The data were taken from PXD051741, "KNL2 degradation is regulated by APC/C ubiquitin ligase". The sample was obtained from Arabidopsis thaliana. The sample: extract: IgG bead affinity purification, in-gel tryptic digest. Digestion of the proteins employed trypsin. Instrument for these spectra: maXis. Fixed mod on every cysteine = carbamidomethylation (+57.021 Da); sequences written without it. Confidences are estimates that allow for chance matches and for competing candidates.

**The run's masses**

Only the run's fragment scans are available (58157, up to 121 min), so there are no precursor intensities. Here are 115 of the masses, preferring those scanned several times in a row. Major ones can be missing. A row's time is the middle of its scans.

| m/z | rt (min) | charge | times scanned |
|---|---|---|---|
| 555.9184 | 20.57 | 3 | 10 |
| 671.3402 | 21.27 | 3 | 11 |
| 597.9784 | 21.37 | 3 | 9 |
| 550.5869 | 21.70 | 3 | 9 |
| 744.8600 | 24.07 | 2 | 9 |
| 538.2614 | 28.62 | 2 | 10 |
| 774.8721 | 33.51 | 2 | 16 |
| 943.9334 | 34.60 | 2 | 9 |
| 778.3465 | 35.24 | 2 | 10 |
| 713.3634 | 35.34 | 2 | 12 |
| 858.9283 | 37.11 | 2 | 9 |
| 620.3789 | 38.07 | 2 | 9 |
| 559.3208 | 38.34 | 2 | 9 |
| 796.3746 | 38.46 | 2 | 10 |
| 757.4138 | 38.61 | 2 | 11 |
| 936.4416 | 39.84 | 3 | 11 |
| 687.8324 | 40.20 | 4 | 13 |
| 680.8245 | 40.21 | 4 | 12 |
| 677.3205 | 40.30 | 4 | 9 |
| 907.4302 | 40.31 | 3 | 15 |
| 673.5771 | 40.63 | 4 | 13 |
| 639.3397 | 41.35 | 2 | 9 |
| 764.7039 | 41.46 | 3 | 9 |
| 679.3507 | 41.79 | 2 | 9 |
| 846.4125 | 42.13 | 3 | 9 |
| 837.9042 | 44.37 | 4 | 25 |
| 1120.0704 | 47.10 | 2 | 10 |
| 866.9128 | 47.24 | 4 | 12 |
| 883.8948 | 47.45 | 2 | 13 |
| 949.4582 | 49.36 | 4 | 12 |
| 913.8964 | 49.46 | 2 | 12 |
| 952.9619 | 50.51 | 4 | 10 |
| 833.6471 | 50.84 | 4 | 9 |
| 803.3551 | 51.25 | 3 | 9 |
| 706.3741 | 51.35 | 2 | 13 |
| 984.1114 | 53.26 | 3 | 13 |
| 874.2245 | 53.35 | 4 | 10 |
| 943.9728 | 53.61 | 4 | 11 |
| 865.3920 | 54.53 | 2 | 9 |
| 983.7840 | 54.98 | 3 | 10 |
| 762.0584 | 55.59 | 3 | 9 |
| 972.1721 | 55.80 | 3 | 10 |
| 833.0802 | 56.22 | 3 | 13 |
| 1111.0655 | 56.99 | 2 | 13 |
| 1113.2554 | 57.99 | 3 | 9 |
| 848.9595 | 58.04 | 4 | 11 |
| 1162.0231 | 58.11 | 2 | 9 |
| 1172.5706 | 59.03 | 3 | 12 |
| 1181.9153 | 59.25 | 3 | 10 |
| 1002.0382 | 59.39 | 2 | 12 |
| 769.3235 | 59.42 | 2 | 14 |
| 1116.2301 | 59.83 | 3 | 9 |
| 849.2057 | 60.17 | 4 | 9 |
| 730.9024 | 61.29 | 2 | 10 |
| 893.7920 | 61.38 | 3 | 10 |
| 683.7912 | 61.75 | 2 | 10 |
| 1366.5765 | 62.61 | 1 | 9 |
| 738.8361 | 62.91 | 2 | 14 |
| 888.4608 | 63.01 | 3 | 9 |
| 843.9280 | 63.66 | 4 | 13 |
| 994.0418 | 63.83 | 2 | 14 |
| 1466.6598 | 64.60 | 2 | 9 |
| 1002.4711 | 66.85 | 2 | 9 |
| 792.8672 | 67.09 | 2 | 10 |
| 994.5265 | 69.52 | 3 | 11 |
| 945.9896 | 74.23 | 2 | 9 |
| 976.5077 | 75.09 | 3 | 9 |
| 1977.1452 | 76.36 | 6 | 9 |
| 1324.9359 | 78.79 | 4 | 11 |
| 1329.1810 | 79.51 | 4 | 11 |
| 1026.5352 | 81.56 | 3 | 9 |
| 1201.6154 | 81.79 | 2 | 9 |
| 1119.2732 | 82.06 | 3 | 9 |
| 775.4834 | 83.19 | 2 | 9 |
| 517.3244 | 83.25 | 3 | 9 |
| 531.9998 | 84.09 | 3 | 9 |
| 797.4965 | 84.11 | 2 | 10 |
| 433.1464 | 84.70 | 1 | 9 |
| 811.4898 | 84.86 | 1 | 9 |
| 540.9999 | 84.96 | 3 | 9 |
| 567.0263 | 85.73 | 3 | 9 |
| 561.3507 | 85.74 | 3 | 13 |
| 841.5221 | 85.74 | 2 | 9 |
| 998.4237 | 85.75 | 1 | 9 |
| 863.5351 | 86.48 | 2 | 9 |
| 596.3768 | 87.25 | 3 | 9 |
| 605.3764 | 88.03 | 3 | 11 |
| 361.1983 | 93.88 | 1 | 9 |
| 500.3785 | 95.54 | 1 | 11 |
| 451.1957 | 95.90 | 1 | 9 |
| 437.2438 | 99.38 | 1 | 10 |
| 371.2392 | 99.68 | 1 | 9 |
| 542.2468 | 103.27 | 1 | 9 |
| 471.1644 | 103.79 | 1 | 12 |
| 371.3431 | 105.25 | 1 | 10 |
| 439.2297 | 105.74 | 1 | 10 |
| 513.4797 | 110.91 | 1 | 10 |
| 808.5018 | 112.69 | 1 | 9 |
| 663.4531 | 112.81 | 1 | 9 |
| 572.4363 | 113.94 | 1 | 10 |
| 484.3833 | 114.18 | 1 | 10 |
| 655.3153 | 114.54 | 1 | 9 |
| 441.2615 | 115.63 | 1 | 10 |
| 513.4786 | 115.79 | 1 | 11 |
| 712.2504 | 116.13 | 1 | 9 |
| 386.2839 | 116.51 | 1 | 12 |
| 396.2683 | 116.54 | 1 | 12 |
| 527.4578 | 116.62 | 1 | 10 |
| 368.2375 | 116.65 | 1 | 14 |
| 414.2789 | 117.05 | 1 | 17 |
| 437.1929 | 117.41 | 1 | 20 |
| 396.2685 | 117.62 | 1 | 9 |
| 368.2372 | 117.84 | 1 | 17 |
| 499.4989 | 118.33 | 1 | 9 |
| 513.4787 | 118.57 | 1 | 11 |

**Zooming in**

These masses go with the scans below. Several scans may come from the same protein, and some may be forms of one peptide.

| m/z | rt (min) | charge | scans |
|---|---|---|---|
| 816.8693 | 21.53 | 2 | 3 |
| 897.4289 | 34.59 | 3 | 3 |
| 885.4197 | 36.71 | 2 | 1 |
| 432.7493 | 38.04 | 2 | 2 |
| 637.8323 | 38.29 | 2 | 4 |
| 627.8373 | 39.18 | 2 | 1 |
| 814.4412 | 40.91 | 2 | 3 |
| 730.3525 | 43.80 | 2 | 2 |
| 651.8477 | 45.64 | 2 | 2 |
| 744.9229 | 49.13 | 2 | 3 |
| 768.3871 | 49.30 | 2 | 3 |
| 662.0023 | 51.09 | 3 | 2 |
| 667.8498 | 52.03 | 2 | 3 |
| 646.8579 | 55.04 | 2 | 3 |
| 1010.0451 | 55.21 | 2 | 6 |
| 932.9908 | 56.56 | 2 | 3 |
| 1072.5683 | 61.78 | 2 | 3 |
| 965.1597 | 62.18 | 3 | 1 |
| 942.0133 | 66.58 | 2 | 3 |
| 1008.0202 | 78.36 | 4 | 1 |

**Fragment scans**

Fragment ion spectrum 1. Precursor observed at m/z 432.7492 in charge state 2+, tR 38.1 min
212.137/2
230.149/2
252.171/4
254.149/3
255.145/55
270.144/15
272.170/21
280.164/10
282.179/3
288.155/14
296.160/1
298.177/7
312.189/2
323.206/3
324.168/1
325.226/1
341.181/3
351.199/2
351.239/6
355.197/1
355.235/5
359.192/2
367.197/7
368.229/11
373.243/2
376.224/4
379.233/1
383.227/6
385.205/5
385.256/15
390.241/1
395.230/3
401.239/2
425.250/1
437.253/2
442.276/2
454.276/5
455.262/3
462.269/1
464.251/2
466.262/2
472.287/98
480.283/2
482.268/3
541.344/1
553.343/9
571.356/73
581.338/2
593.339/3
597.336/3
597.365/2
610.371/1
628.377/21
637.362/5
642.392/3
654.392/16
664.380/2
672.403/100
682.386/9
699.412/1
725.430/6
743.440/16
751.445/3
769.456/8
Best match: unassigned

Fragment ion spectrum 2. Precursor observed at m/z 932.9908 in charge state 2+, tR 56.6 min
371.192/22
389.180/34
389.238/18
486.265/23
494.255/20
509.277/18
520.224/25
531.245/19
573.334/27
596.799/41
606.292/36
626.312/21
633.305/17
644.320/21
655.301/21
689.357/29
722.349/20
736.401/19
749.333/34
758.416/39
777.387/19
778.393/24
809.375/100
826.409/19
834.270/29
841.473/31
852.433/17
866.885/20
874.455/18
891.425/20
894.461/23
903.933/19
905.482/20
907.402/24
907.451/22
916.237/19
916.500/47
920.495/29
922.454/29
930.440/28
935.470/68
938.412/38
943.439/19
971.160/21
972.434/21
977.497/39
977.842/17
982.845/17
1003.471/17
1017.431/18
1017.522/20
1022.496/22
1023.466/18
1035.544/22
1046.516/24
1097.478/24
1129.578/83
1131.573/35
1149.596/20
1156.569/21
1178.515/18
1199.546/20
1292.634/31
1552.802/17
Best match: AQILFYPNSVDVETIR, probability 60%
Explained peaks:
  1129.578 y10
  1292.634 y11
  573.334 b5
  1017.522 b9-NH3
  736.401 b6
  1552.802 y13

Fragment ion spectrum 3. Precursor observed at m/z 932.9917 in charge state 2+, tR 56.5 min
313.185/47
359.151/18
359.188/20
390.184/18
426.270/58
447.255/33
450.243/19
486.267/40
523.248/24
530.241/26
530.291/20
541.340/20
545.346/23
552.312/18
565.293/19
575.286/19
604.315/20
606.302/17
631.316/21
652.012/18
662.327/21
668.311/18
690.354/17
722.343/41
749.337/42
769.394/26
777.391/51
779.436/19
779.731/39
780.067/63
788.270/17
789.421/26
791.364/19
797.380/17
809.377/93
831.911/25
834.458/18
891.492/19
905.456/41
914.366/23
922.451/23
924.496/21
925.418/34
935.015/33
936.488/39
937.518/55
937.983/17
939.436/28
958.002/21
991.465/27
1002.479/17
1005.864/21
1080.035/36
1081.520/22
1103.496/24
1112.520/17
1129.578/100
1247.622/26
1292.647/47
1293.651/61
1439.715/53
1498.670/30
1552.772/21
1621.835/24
Best match: AQILFYPNSVDVETIR, probability 90%
Explained peaks:
  1129.578 y10
  1293.651 y11 iso1
  426.270 b4
  1439.715 y12
  313.185 b3
  1292.647 y11
  1552.772 y13
  565.293 y10²⁺

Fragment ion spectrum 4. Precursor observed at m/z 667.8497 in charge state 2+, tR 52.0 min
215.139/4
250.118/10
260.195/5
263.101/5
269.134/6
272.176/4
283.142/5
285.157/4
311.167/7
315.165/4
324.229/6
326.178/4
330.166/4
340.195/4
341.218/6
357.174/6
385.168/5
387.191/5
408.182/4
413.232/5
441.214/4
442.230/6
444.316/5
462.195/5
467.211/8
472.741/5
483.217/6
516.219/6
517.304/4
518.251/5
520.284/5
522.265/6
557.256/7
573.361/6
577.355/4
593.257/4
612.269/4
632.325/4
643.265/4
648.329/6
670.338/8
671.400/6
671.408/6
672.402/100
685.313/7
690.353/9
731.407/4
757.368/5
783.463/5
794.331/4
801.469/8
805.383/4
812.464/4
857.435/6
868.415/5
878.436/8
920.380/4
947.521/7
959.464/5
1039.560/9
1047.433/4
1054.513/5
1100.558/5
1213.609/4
Best match: NYQQEVEALLK, probability 90%
Explained peaks:
  250.118 a2
  1039.560 y9-H2O
  801.469 y7
  573.361 y5
  516.219 b4-H2O
  520.284 y9-H2O²⁺
  260.195 y2
  783.463 y7-H2O
  444.316 y4

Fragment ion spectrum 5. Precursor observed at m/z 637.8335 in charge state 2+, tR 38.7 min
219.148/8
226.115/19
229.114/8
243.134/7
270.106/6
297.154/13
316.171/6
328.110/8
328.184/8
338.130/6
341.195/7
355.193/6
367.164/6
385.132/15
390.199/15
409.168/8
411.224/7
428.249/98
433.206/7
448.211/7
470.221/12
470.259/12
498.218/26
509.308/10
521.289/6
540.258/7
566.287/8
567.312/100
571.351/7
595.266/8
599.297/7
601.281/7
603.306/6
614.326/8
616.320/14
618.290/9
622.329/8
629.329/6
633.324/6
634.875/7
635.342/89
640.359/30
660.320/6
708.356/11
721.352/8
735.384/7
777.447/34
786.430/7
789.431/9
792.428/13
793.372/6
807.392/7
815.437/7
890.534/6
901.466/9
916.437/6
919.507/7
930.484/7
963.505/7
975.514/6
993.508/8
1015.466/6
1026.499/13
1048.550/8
Best match: GPDDLPIPPPEK, probability 99%
Explained peaks:
  567.312 y5
  777.447 y7
  498.218 b5
  385.132 b4
  470.221 a5
  470.259 y4
  708.356 b7
  595.266 b6
  328.110 int(PDD)
  629.329 precursor-NH3²⁺
  890.534 y8
  355.193 y3-H2O
  270.106 b3

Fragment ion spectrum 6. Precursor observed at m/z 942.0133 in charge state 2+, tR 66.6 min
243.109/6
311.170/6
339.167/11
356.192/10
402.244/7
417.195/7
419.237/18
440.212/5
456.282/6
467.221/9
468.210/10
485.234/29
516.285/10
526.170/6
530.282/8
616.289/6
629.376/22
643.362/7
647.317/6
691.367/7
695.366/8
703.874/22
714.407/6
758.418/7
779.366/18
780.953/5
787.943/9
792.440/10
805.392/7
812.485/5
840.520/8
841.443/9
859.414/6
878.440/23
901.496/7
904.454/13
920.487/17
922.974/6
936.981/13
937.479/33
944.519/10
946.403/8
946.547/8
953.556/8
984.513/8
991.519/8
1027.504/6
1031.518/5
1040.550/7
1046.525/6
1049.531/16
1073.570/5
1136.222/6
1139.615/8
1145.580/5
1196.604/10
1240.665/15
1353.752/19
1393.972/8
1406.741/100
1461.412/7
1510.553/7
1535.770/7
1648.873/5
Best match: LSTDILTGENPLPIPFR, probability 90%
Explained peaks:
  629.376 y5
  1353.752 y12
  419.237 y3
  1240.665 y11
  953.556 y8
  530.282 b5
  1139.615 y10
  643.362 b6
  417.195 b4
  1027.504 b10-NH3

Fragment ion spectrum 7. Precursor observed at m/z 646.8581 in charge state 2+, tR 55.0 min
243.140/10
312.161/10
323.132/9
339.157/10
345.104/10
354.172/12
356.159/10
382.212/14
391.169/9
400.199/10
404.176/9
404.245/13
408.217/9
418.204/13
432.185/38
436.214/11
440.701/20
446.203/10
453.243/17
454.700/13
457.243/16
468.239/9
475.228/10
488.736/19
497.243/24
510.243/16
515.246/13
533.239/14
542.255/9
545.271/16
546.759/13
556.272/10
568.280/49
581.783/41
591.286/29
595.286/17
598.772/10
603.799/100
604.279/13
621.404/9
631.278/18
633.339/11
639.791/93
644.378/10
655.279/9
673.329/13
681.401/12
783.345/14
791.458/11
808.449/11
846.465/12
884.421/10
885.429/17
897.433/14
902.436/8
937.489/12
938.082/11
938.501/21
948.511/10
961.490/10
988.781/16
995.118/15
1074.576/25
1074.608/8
Best match: ELLEQYLSGIK, probability 90%
Explained peaks:
  404.245 y4
  937.489 y8
  808.449 y7

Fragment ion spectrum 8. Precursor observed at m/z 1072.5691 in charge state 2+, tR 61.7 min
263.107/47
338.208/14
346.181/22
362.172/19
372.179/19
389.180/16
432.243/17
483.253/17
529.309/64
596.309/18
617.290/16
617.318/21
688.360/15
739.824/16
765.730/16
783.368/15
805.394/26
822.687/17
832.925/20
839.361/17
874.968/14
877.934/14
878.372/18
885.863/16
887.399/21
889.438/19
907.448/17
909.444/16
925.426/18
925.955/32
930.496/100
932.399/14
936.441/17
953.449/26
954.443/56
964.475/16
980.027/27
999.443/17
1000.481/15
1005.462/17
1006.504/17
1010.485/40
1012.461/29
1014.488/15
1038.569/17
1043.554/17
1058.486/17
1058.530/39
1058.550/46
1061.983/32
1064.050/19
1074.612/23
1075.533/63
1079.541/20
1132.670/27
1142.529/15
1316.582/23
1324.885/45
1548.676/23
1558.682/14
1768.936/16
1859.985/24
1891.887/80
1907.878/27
Best match: GQVPTPVLQIVSYGSEISNR, probability 90%
Explained peaks:
  930.496 y17²⁺
  1012.461 y9
  980.027 y18²⁺
  1132.670 b11
  1859.985 y17
  1064.050 precursor-NH3²⁺
  925.426 y8
  483.253 b5
  1768.936 b17

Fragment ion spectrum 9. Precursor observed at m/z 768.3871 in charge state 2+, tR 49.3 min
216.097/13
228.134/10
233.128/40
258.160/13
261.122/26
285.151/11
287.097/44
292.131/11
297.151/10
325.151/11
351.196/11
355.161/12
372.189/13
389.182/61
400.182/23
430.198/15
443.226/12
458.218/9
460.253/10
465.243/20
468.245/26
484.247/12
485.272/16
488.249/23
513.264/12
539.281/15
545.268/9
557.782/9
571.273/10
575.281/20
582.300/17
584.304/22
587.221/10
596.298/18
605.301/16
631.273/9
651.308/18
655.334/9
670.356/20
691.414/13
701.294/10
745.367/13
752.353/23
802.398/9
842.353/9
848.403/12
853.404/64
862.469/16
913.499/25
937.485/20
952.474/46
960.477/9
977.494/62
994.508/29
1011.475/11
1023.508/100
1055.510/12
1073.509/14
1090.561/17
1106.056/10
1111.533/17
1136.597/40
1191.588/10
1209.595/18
Best match: DGNLLAVTTADNGFK, probability 99%
Explained peaks:
  1023.508 y10
  853.404 y8
  952.474 y9
  287.097 b3
  1136.597 y11
  752.353 y7
  400.182 b4
  584.304 b6
  465.243 y4
  651.308 y6
  485.272 a5
  372.189 a4
  513.264 b5
  351.196 y3
Likely also present: IITHPNFNGNTLDNDIM[+15.9949]LIK, 3+, precursor 767.06. Ions: y7 862.469, b8 937.485, y8 977.494, b9 994.508, b11 1209.595

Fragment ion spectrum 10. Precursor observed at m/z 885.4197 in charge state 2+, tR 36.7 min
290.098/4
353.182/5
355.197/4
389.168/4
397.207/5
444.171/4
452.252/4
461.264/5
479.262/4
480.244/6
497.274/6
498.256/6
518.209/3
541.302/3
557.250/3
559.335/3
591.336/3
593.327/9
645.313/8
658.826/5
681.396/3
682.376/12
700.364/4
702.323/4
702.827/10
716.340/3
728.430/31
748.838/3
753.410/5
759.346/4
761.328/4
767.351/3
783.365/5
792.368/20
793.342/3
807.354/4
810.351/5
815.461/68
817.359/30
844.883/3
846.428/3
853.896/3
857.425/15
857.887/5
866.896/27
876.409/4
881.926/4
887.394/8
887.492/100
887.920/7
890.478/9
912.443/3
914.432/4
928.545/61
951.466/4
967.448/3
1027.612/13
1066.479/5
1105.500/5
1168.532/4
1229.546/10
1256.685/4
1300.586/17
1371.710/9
Best match: VSPSVAYDATTM[+15.9949]NELR, probability 90%
Explained peaks:
  792.368 y14²⁺
  1300.586 y11
  1229.546 y10
  783.365 y14-H2O²⁺
  353.182 b4-H2O
  1066.479 y9
  876.409 precursor-H2O²⁺
  452.252 b5-H2O
  951.466 y8
  541.302 b6

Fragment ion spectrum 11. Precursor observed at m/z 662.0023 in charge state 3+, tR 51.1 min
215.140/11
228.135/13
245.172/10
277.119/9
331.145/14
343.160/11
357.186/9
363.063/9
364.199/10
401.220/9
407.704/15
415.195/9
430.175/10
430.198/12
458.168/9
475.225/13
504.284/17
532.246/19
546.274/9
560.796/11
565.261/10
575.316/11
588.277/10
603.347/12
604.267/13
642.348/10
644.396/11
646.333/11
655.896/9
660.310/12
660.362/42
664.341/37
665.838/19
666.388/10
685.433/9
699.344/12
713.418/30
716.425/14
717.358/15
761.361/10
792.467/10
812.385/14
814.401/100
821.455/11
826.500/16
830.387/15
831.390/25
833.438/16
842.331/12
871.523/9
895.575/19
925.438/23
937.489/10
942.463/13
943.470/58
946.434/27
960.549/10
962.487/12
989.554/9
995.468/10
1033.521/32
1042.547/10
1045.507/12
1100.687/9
Best match: ADKDSIEALVQPLENADR, probability 90%
Explained peaks:
  814.401 y7
  943.470 b9
  925.438 y8-NH3
  830.387 b8
  717.358 y6
  407.704 y7²⁺
  812.385 b8-H2O
  942.463 y8
  475.225 y4
  604.267 y5
  430.198 b4
  699.344 y6-H2O
  1042.547 b10

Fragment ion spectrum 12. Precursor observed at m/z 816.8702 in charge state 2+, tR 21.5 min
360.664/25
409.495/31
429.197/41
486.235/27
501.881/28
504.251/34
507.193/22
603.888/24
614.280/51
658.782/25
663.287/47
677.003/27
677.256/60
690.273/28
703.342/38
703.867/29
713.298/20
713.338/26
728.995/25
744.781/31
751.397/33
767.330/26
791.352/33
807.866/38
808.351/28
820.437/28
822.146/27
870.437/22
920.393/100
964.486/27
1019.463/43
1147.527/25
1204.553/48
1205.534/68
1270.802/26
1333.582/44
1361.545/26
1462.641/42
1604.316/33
Best match: VAEEGQVEQTEEER, probability 99%
Explained peaks:
  920.393 y7
  614.280 b6
  1204.553 y10
  663.287 y5
  1333.582 y11
  1019.463 y8
  1462.641 y12
  429.197 b4
  807.866 precursor-H2O²⁺
  791.352 y6
  808.351 precursor-NH3²⁺
  713.338 b7
  767.330 y13²⁺
  1147.527 y9
  658.782 y11-NH3²⁺

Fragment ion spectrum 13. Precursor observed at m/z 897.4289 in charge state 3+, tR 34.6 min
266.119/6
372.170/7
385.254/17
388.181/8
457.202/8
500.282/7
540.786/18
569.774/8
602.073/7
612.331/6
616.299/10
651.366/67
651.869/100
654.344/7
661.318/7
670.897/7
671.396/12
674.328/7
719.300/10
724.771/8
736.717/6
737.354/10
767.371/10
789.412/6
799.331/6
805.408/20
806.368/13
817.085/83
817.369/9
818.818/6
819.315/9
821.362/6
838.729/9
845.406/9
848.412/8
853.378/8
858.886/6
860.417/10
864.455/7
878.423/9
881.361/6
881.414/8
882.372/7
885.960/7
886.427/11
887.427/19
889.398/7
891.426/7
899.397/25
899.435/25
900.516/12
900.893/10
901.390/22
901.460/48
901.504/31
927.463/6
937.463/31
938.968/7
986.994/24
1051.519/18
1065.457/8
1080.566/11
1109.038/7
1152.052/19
Best match: SAQTSNEVTYPAHSHPPASLDDLPR, probability 90%
Explained peaks:
  937.463 y17²⁺
  986.994 y18²⁺
  901.390 b9-NH3
  805.408 y15²⁺
  1152.052 y21²⁺
  1051.519 y19²⁺
  540.786 y10²⁺
  385.254 y3
  1080.566 y10
  817.369 b8
  878.423 y16-NH3²⁺
  457.202 b5-H2O
  388.181 b4
  500.282 y4
  891.426 precursor-H2O³⁺

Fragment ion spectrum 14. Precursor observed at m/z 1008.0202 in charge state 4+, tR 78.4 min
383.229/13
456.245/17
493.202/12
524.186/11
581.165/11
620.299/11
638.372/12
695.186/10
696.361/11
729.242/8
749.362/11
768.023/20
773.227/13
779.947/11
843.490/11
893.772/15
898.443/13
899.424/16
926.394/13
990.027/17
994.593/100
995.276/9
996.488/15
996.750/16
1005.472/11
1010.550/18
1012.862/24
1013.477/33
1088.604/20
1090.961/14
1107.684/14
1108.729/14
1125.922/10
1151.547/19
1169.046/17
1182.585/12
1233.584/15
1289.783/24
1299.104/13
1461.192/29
Best match: GVDHLSDMLVHYNQTSDILYYEVLDIPLPELQGLK selected as M+1, probability 60%
Explained peaks:
  994.593 y9
  1013.477 b18²⁺
  1461.192 b25²⁺
  768.023 b20³⁺
  1151.547 b20²⁺
  899.424 b16²⁺
  1107.684 y10

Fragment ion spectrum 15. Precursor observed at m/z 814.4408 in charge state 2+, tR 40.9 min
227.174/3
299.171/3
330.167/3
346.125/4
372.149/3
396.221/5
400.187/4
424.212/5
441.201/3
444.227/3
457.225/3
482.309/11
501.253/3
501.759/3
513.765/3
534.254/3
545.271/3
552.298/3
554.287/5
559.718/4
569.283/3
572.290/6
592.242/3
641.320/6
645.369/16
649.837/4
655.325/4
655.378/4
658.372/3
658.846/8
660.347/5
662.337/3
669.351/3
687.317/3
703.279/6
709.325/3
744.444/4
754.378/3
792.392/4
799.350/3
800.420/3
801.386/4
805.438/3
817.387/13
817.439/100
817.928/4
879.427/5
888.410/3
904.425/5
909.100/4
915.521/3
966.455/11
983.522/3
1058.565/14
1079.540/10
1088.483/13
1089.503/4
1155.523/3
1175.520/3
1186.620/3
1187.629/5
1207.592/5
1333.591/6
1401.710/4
Best match: ILSQQGGEAVYPLPR, probability 90%
Explained peaks:
  645.369 y5
  1058.565 y10
  482.309 y4
  1401.710 y13
  744.444 y6
  1186.620 y11
  805.438 precursor-H2O²⁺
  983.522 b10
  227.174 b2

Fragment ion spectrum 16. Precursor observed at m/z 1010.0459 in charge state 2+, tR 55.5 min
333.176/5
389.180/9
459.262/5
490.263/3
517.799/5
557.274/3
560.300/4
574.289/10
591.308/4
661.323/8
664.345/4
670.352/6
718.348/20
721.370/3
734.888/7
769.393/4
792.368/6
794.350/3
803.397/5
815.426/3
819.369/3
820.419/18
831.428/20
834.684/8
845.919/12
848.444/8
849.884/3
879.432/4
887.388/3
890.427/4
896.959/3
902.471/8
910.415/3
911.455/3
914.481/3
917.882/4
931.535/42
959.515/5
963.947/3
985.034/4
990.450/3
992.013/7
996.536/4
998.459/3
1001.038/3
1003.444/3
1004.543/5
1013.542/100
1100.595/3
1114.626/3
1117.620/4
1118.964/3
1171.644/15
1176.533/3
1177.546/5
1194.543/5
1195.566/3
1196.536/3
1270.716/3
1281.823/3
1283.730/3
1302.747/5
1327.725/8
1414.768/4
Best match: LLYTNSGVGVLALGSN[+0.9840]GVQR, probability 98%
Explained peaks:
  831.428 y8
  718.348 y7
  1171.644 y12
  574.289 y5
  661.323 y6
  902.471 y9
  848.444 b8
  1327.725 y14
  459.262 y4
  1004.543 b10
  1414.768 y15
  1117.620 b11
  1114.626 y11
  815.426 y17²⁺
  1100.595 b11-NH3
  1001.038 precursor-H2O²⁺
  557.274 y5-NH3
  1270.716 y13
  896.959 y18²⁺
  1283.730 b13-H2O

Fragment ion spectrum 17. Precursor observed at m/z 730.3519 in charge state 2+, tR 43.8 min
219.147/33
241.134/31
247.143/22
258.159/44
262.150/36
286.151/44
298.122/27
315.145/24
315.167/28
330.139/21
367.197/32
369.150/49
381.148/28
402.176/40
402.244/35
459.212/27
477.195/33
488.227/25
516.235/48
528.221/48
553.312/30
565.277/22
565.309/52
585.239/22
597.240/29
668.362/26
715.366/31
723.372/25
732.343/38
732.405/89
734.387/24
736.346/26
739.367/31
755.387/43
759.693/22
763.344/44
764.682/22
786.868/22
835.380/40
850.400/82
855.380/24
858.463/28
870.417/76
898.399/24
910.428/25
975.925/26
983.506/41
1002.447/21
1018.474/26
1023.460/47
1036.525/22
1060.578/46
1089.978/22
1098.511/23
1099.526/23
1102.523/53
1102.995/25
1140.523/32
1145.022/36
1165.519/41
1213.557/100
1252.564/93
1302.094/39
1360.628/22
Best match: VFDDIDSSTIYGK, probability 99%
Explained peaks:
  1213.557 y11
  870.417 y8
  755.387 y7
  983.506 y9
  219.147 a2
  477.195 b4
  367.197 y3
  668.362 y6
  1098.511 y10
  1360.628 y12
  247.143 b2

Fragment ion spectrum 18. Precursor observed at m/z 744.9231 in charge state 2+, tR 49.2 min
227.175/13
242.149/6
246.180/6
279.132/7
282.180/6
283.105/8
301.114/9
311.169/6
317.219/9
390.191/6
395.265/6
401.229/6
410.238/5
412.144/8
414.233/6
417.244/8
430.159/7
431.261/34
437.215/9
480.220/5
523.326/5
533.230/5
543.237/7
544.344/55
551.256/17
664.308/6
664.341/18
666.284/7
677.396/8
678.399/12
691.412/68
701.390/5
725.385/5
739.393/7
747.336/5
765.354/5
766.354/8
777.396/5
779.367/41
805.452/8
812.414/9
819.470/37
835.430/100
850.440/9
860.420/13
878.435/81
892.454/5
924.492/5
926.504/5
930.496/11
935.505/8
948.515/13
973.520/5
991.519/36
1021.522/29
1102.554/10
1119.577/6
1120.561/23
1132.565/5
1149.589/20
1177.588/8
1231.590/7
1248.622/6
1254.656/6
Best match: ILLQSVPGTELYR, probability 90%
Explained peaks:
  835.430 y7
  1021.522 y9
  1149.589 y10
  664.341 y5-NH3
  227.175 b2
  1132.565 y10-NH3

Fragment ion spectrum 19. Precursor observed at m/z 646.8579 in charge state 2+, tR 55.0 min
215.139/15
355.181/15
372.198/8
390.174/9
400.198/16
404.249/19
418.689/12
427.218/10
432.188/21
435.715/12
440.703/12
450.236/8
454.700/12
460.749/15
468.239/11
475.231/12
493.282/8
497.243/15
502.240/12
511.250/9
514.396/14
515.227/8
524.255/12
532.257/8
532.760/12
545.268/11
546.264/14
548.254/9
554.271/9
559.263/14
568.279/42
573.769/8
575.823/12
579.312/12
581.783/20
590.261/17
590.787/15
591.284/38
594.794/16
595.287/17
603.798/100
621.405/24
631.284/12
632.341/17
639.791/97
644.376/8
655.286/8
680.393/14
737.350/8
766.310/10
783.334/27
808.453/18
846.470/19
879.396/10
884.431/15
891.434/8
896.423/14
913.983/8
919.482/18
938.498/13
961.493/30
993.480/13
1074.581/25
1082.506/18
Best match: ELLEQYLSGIK, probability 90%
Explained peaks:
  404.249 y4
  919.482 y8-H2O
  808.453 y7
  215.139 a2
  460.749 y8-NH3²⁺
  680.393 y6

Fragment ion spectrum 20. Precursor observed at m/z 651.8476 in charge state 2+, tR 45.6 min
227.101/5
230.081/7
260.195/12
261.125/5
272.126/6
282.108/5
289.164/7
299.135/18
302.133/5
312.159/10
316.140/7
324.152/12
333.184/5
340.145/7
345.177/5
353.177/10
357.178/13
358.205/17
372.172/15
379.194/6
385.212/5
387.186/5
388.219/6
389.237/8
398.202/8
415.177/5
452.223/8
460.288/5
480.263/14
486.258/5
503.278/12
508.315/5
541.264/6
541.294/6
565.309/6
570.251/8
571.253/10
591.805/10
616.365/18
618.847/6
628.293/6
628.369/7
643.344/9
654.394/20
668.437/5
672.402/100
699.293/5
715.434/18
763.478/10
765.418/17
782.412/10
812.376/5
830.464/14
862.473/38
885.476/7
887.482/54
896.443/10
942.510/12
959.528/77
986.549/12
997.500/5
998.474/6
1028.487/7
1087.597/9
Best match: QSTVGDVINELK, probability 99%
Explained peaks:
  887.482 y8
  299.135 b3-H2O
  616.365 y5
  715.434 y6
  830.464 y7
  357.178 int(INE)
  260.195 y2
  503.278 y4
  986.549 y9
  896.443 b9-H2O
  1087.597 y10
  570.251 b6-H2O
  398.202 b4-H2O
  389.237 y3
  272.126 int(VGD)
  486.258 y4-NH3
  345.177 int(STVG)

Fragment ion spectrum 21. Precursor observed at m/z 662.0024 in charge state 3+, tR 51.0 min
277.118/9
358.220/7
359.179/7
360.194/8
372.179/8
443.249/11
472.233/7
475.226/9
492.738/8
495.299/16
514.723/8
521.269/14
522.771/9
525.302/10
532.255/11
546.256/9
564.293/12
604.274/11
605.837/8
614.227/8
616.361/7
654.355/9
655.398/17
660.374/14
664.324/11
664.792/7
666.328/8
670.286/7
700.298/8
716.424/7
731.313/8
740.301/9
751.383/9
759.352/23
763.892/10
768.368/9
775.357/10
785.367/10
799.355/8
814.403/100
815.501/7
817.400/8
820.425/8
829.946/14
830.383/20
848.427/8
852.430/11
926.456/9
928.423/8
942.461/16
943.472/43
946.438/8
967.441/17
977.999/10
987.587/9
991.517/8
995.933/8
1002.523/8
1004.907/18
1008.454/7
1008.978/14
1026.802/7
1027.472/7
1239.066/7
The same precursor as scan 11 and at about the same time. Shared peaks include scan 11's b8, b9, y4, y7 and y8.
Best match: ADKDSIEALVQPLENADR, probability 90%
Explained peaks:
  814.403 y7
  943.472 b9
  759.352 b7
  830.383 b8
  942.461 y8
  521.269 y9²⁺
  475.226 y4
  359.179 y6²⁺

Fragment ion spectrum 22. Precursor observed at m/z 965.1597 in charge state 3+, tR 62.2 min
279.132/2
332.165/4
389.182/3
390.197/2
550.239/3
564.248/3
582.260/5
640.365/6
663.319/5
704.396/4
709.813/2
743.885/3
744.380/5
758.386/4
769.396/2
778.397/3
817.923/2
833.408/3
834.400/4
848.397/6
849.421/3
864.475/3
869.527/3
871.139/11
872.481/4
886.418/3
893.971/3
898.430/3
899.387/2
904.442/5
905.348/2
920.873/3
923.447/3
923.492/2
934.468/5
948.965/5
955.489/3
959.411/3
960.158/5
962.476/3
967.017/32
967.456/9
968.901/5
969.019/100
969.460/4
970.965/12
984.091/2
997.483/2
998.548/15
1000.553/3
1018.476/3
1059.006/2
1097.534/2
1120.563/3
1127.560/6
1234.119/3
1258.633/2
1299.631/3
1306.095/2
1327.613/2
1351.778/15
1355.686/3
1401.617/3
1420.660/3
Best match: AILENVIFVHQDESNWPLQDPSTLK, probability 60%
Explained peaks:
  998.548 y9
  640.365 b6
  1127.560 y19²⁺
  1234.119 y21²⁺
  997.483 y17²⁺

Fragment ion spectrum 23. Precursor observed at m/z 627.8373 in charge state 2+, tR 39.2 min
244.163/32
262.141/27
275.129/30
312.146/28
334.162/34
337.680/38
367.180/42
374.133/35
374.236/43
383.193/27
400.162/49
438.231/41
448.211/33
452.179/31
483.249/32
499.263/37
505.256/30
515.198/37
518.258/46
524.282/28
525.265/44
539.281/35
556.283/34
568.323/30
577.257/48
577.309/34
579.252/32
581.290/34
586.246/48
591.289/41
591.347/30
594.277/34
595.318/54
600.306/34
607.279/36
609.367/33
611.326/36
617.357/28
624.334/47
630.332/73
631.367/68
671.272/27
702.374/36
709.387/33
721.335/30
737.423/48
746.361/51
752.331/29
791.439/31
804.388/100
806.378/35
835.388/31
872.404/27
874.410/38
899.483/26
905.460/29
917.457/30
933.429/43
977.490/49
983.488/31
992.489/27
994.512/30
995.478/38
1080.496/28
Best match: IFQEIVSYQK, probability 90%
Explained peaks:
  977.490 y8-NH3
  737.423 y6
  624.334 y5
  518.258 b4
  525.265 y4
  438.231 y3
  994.512 y8

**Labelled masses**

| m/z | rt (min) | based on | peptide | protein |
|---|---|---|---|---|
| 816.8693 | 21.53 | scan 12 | VAEEGQVEQTEEER | Eukaryotic translation initiation factor 4G (A0A178VEU8) |
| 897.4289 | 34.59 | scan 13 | SAQTSNEVTYPAHSHPPASLDDLPR | TPR2 |
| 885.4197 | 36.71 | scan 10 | VSPSVAYDATTM[+15.9949]NELR | P-loop containing nucleoside triphosphate hydrolases superfamily protein (F4JCC9) |
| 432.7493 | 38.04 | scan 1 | unknown | - |
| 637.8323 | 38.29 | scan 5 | GPDDLPIPPPEK | UBP13 |
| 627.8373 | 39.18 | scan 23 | IFQEIVSYQK | RAD50 |
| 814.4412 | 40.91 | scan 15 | ILSQQGGEAVYPLPR | TWD40-1 |
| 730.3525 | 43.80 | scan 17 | VFDDIDSSTIYGK | hypothetical protein (A0A7G2ETH0) |
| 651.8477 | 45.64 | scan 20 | QSTVGDVINELK | UBP13 (or a close relative) |
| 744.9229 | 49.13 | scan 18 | ILLQSVPGTELYR | P-loop containing nucleoside triphosphate hydrolases superfamily protein (F4JCC9) |
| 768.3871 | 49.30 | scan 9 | DGNLLAVTTADNGFK | TPR2 (or a close relative) |
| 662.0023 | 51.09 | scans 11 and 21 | ADKDSIEALVQPLENADR | RAD50 |
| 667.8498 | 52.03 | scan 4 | NYQQEVEALLK | RAD50 |
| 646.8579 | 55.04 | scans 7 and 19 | ELLEQYLSGIK | hypothetical protein (A0A7G2ETH0) |
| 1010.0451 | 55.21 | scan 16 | LLYTNSGVGVLALGSN[+0.9840]GVQR | TPR2 |
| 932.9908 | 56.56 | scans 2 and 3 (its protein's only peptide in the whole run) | AQILFYPNSVDVETIR | HMA5 (rests on one peptide) |
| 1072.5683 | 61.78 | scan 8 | GQVPTPVLQIVSYGSEISNR | ARA1 |
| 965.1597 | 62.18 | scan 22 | AILENVIFVHQDESNWPLQDPSTLK (uncertain) | RAD50, if the peptide is right |
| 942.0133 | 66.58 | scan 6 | LSTDILTGENPLPIPFR | hypothetical protein (A0A7G2ETH0) |
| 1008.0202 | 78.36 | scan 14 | GVDHLSDMLVHYNQTSDILYYEVLDIPLPELQGLK selected as M+1 (uncertain) | UBP13 (or a close relative), if the peptide is right |

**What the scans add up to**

- Scans 4, 11, 21 and 23: 3 peptides of DNA repair protein RAD50 (RAD50, Q9SL02). These scans cover residues 793-820 and 960-970 of its 1316 residues. Scan 22 may belong here too.
- Scans 5 and 20: 2 peptides of Ubiquitin C-terminal hydrolase 13 (UBP13, Q84WU2). These scans cover residues 675-686 and 924-935 of its 1115 residues. 1 of the peptides could also come from a close relative. Scan 14 may belong here too.
- Scans 6, 7, 17 and 19: 3 peptides of hypothetical protein (AT9943_LOCUS13890, A0A7G2ETH0). These scans cover residues 346-356, 740-752 and 936-952 of its 1094 residues.
- Scans 9, 13 and 16: 3 peptides of Topless-related protein 2 (TPR2, Q9LRZ0). These scans cover residues 314-338, 642-656 and 771-790 of its 1131 residues. 1 of the peptides could also come from a close relative.
- Scans 10 and 18: 2 peptides of P-loop containing nucleoside triphosphate hydrolases superfamily protein (At3g19740, F4JCC9). These scans cover residues 220-232 and 959-974 of its 993 residues.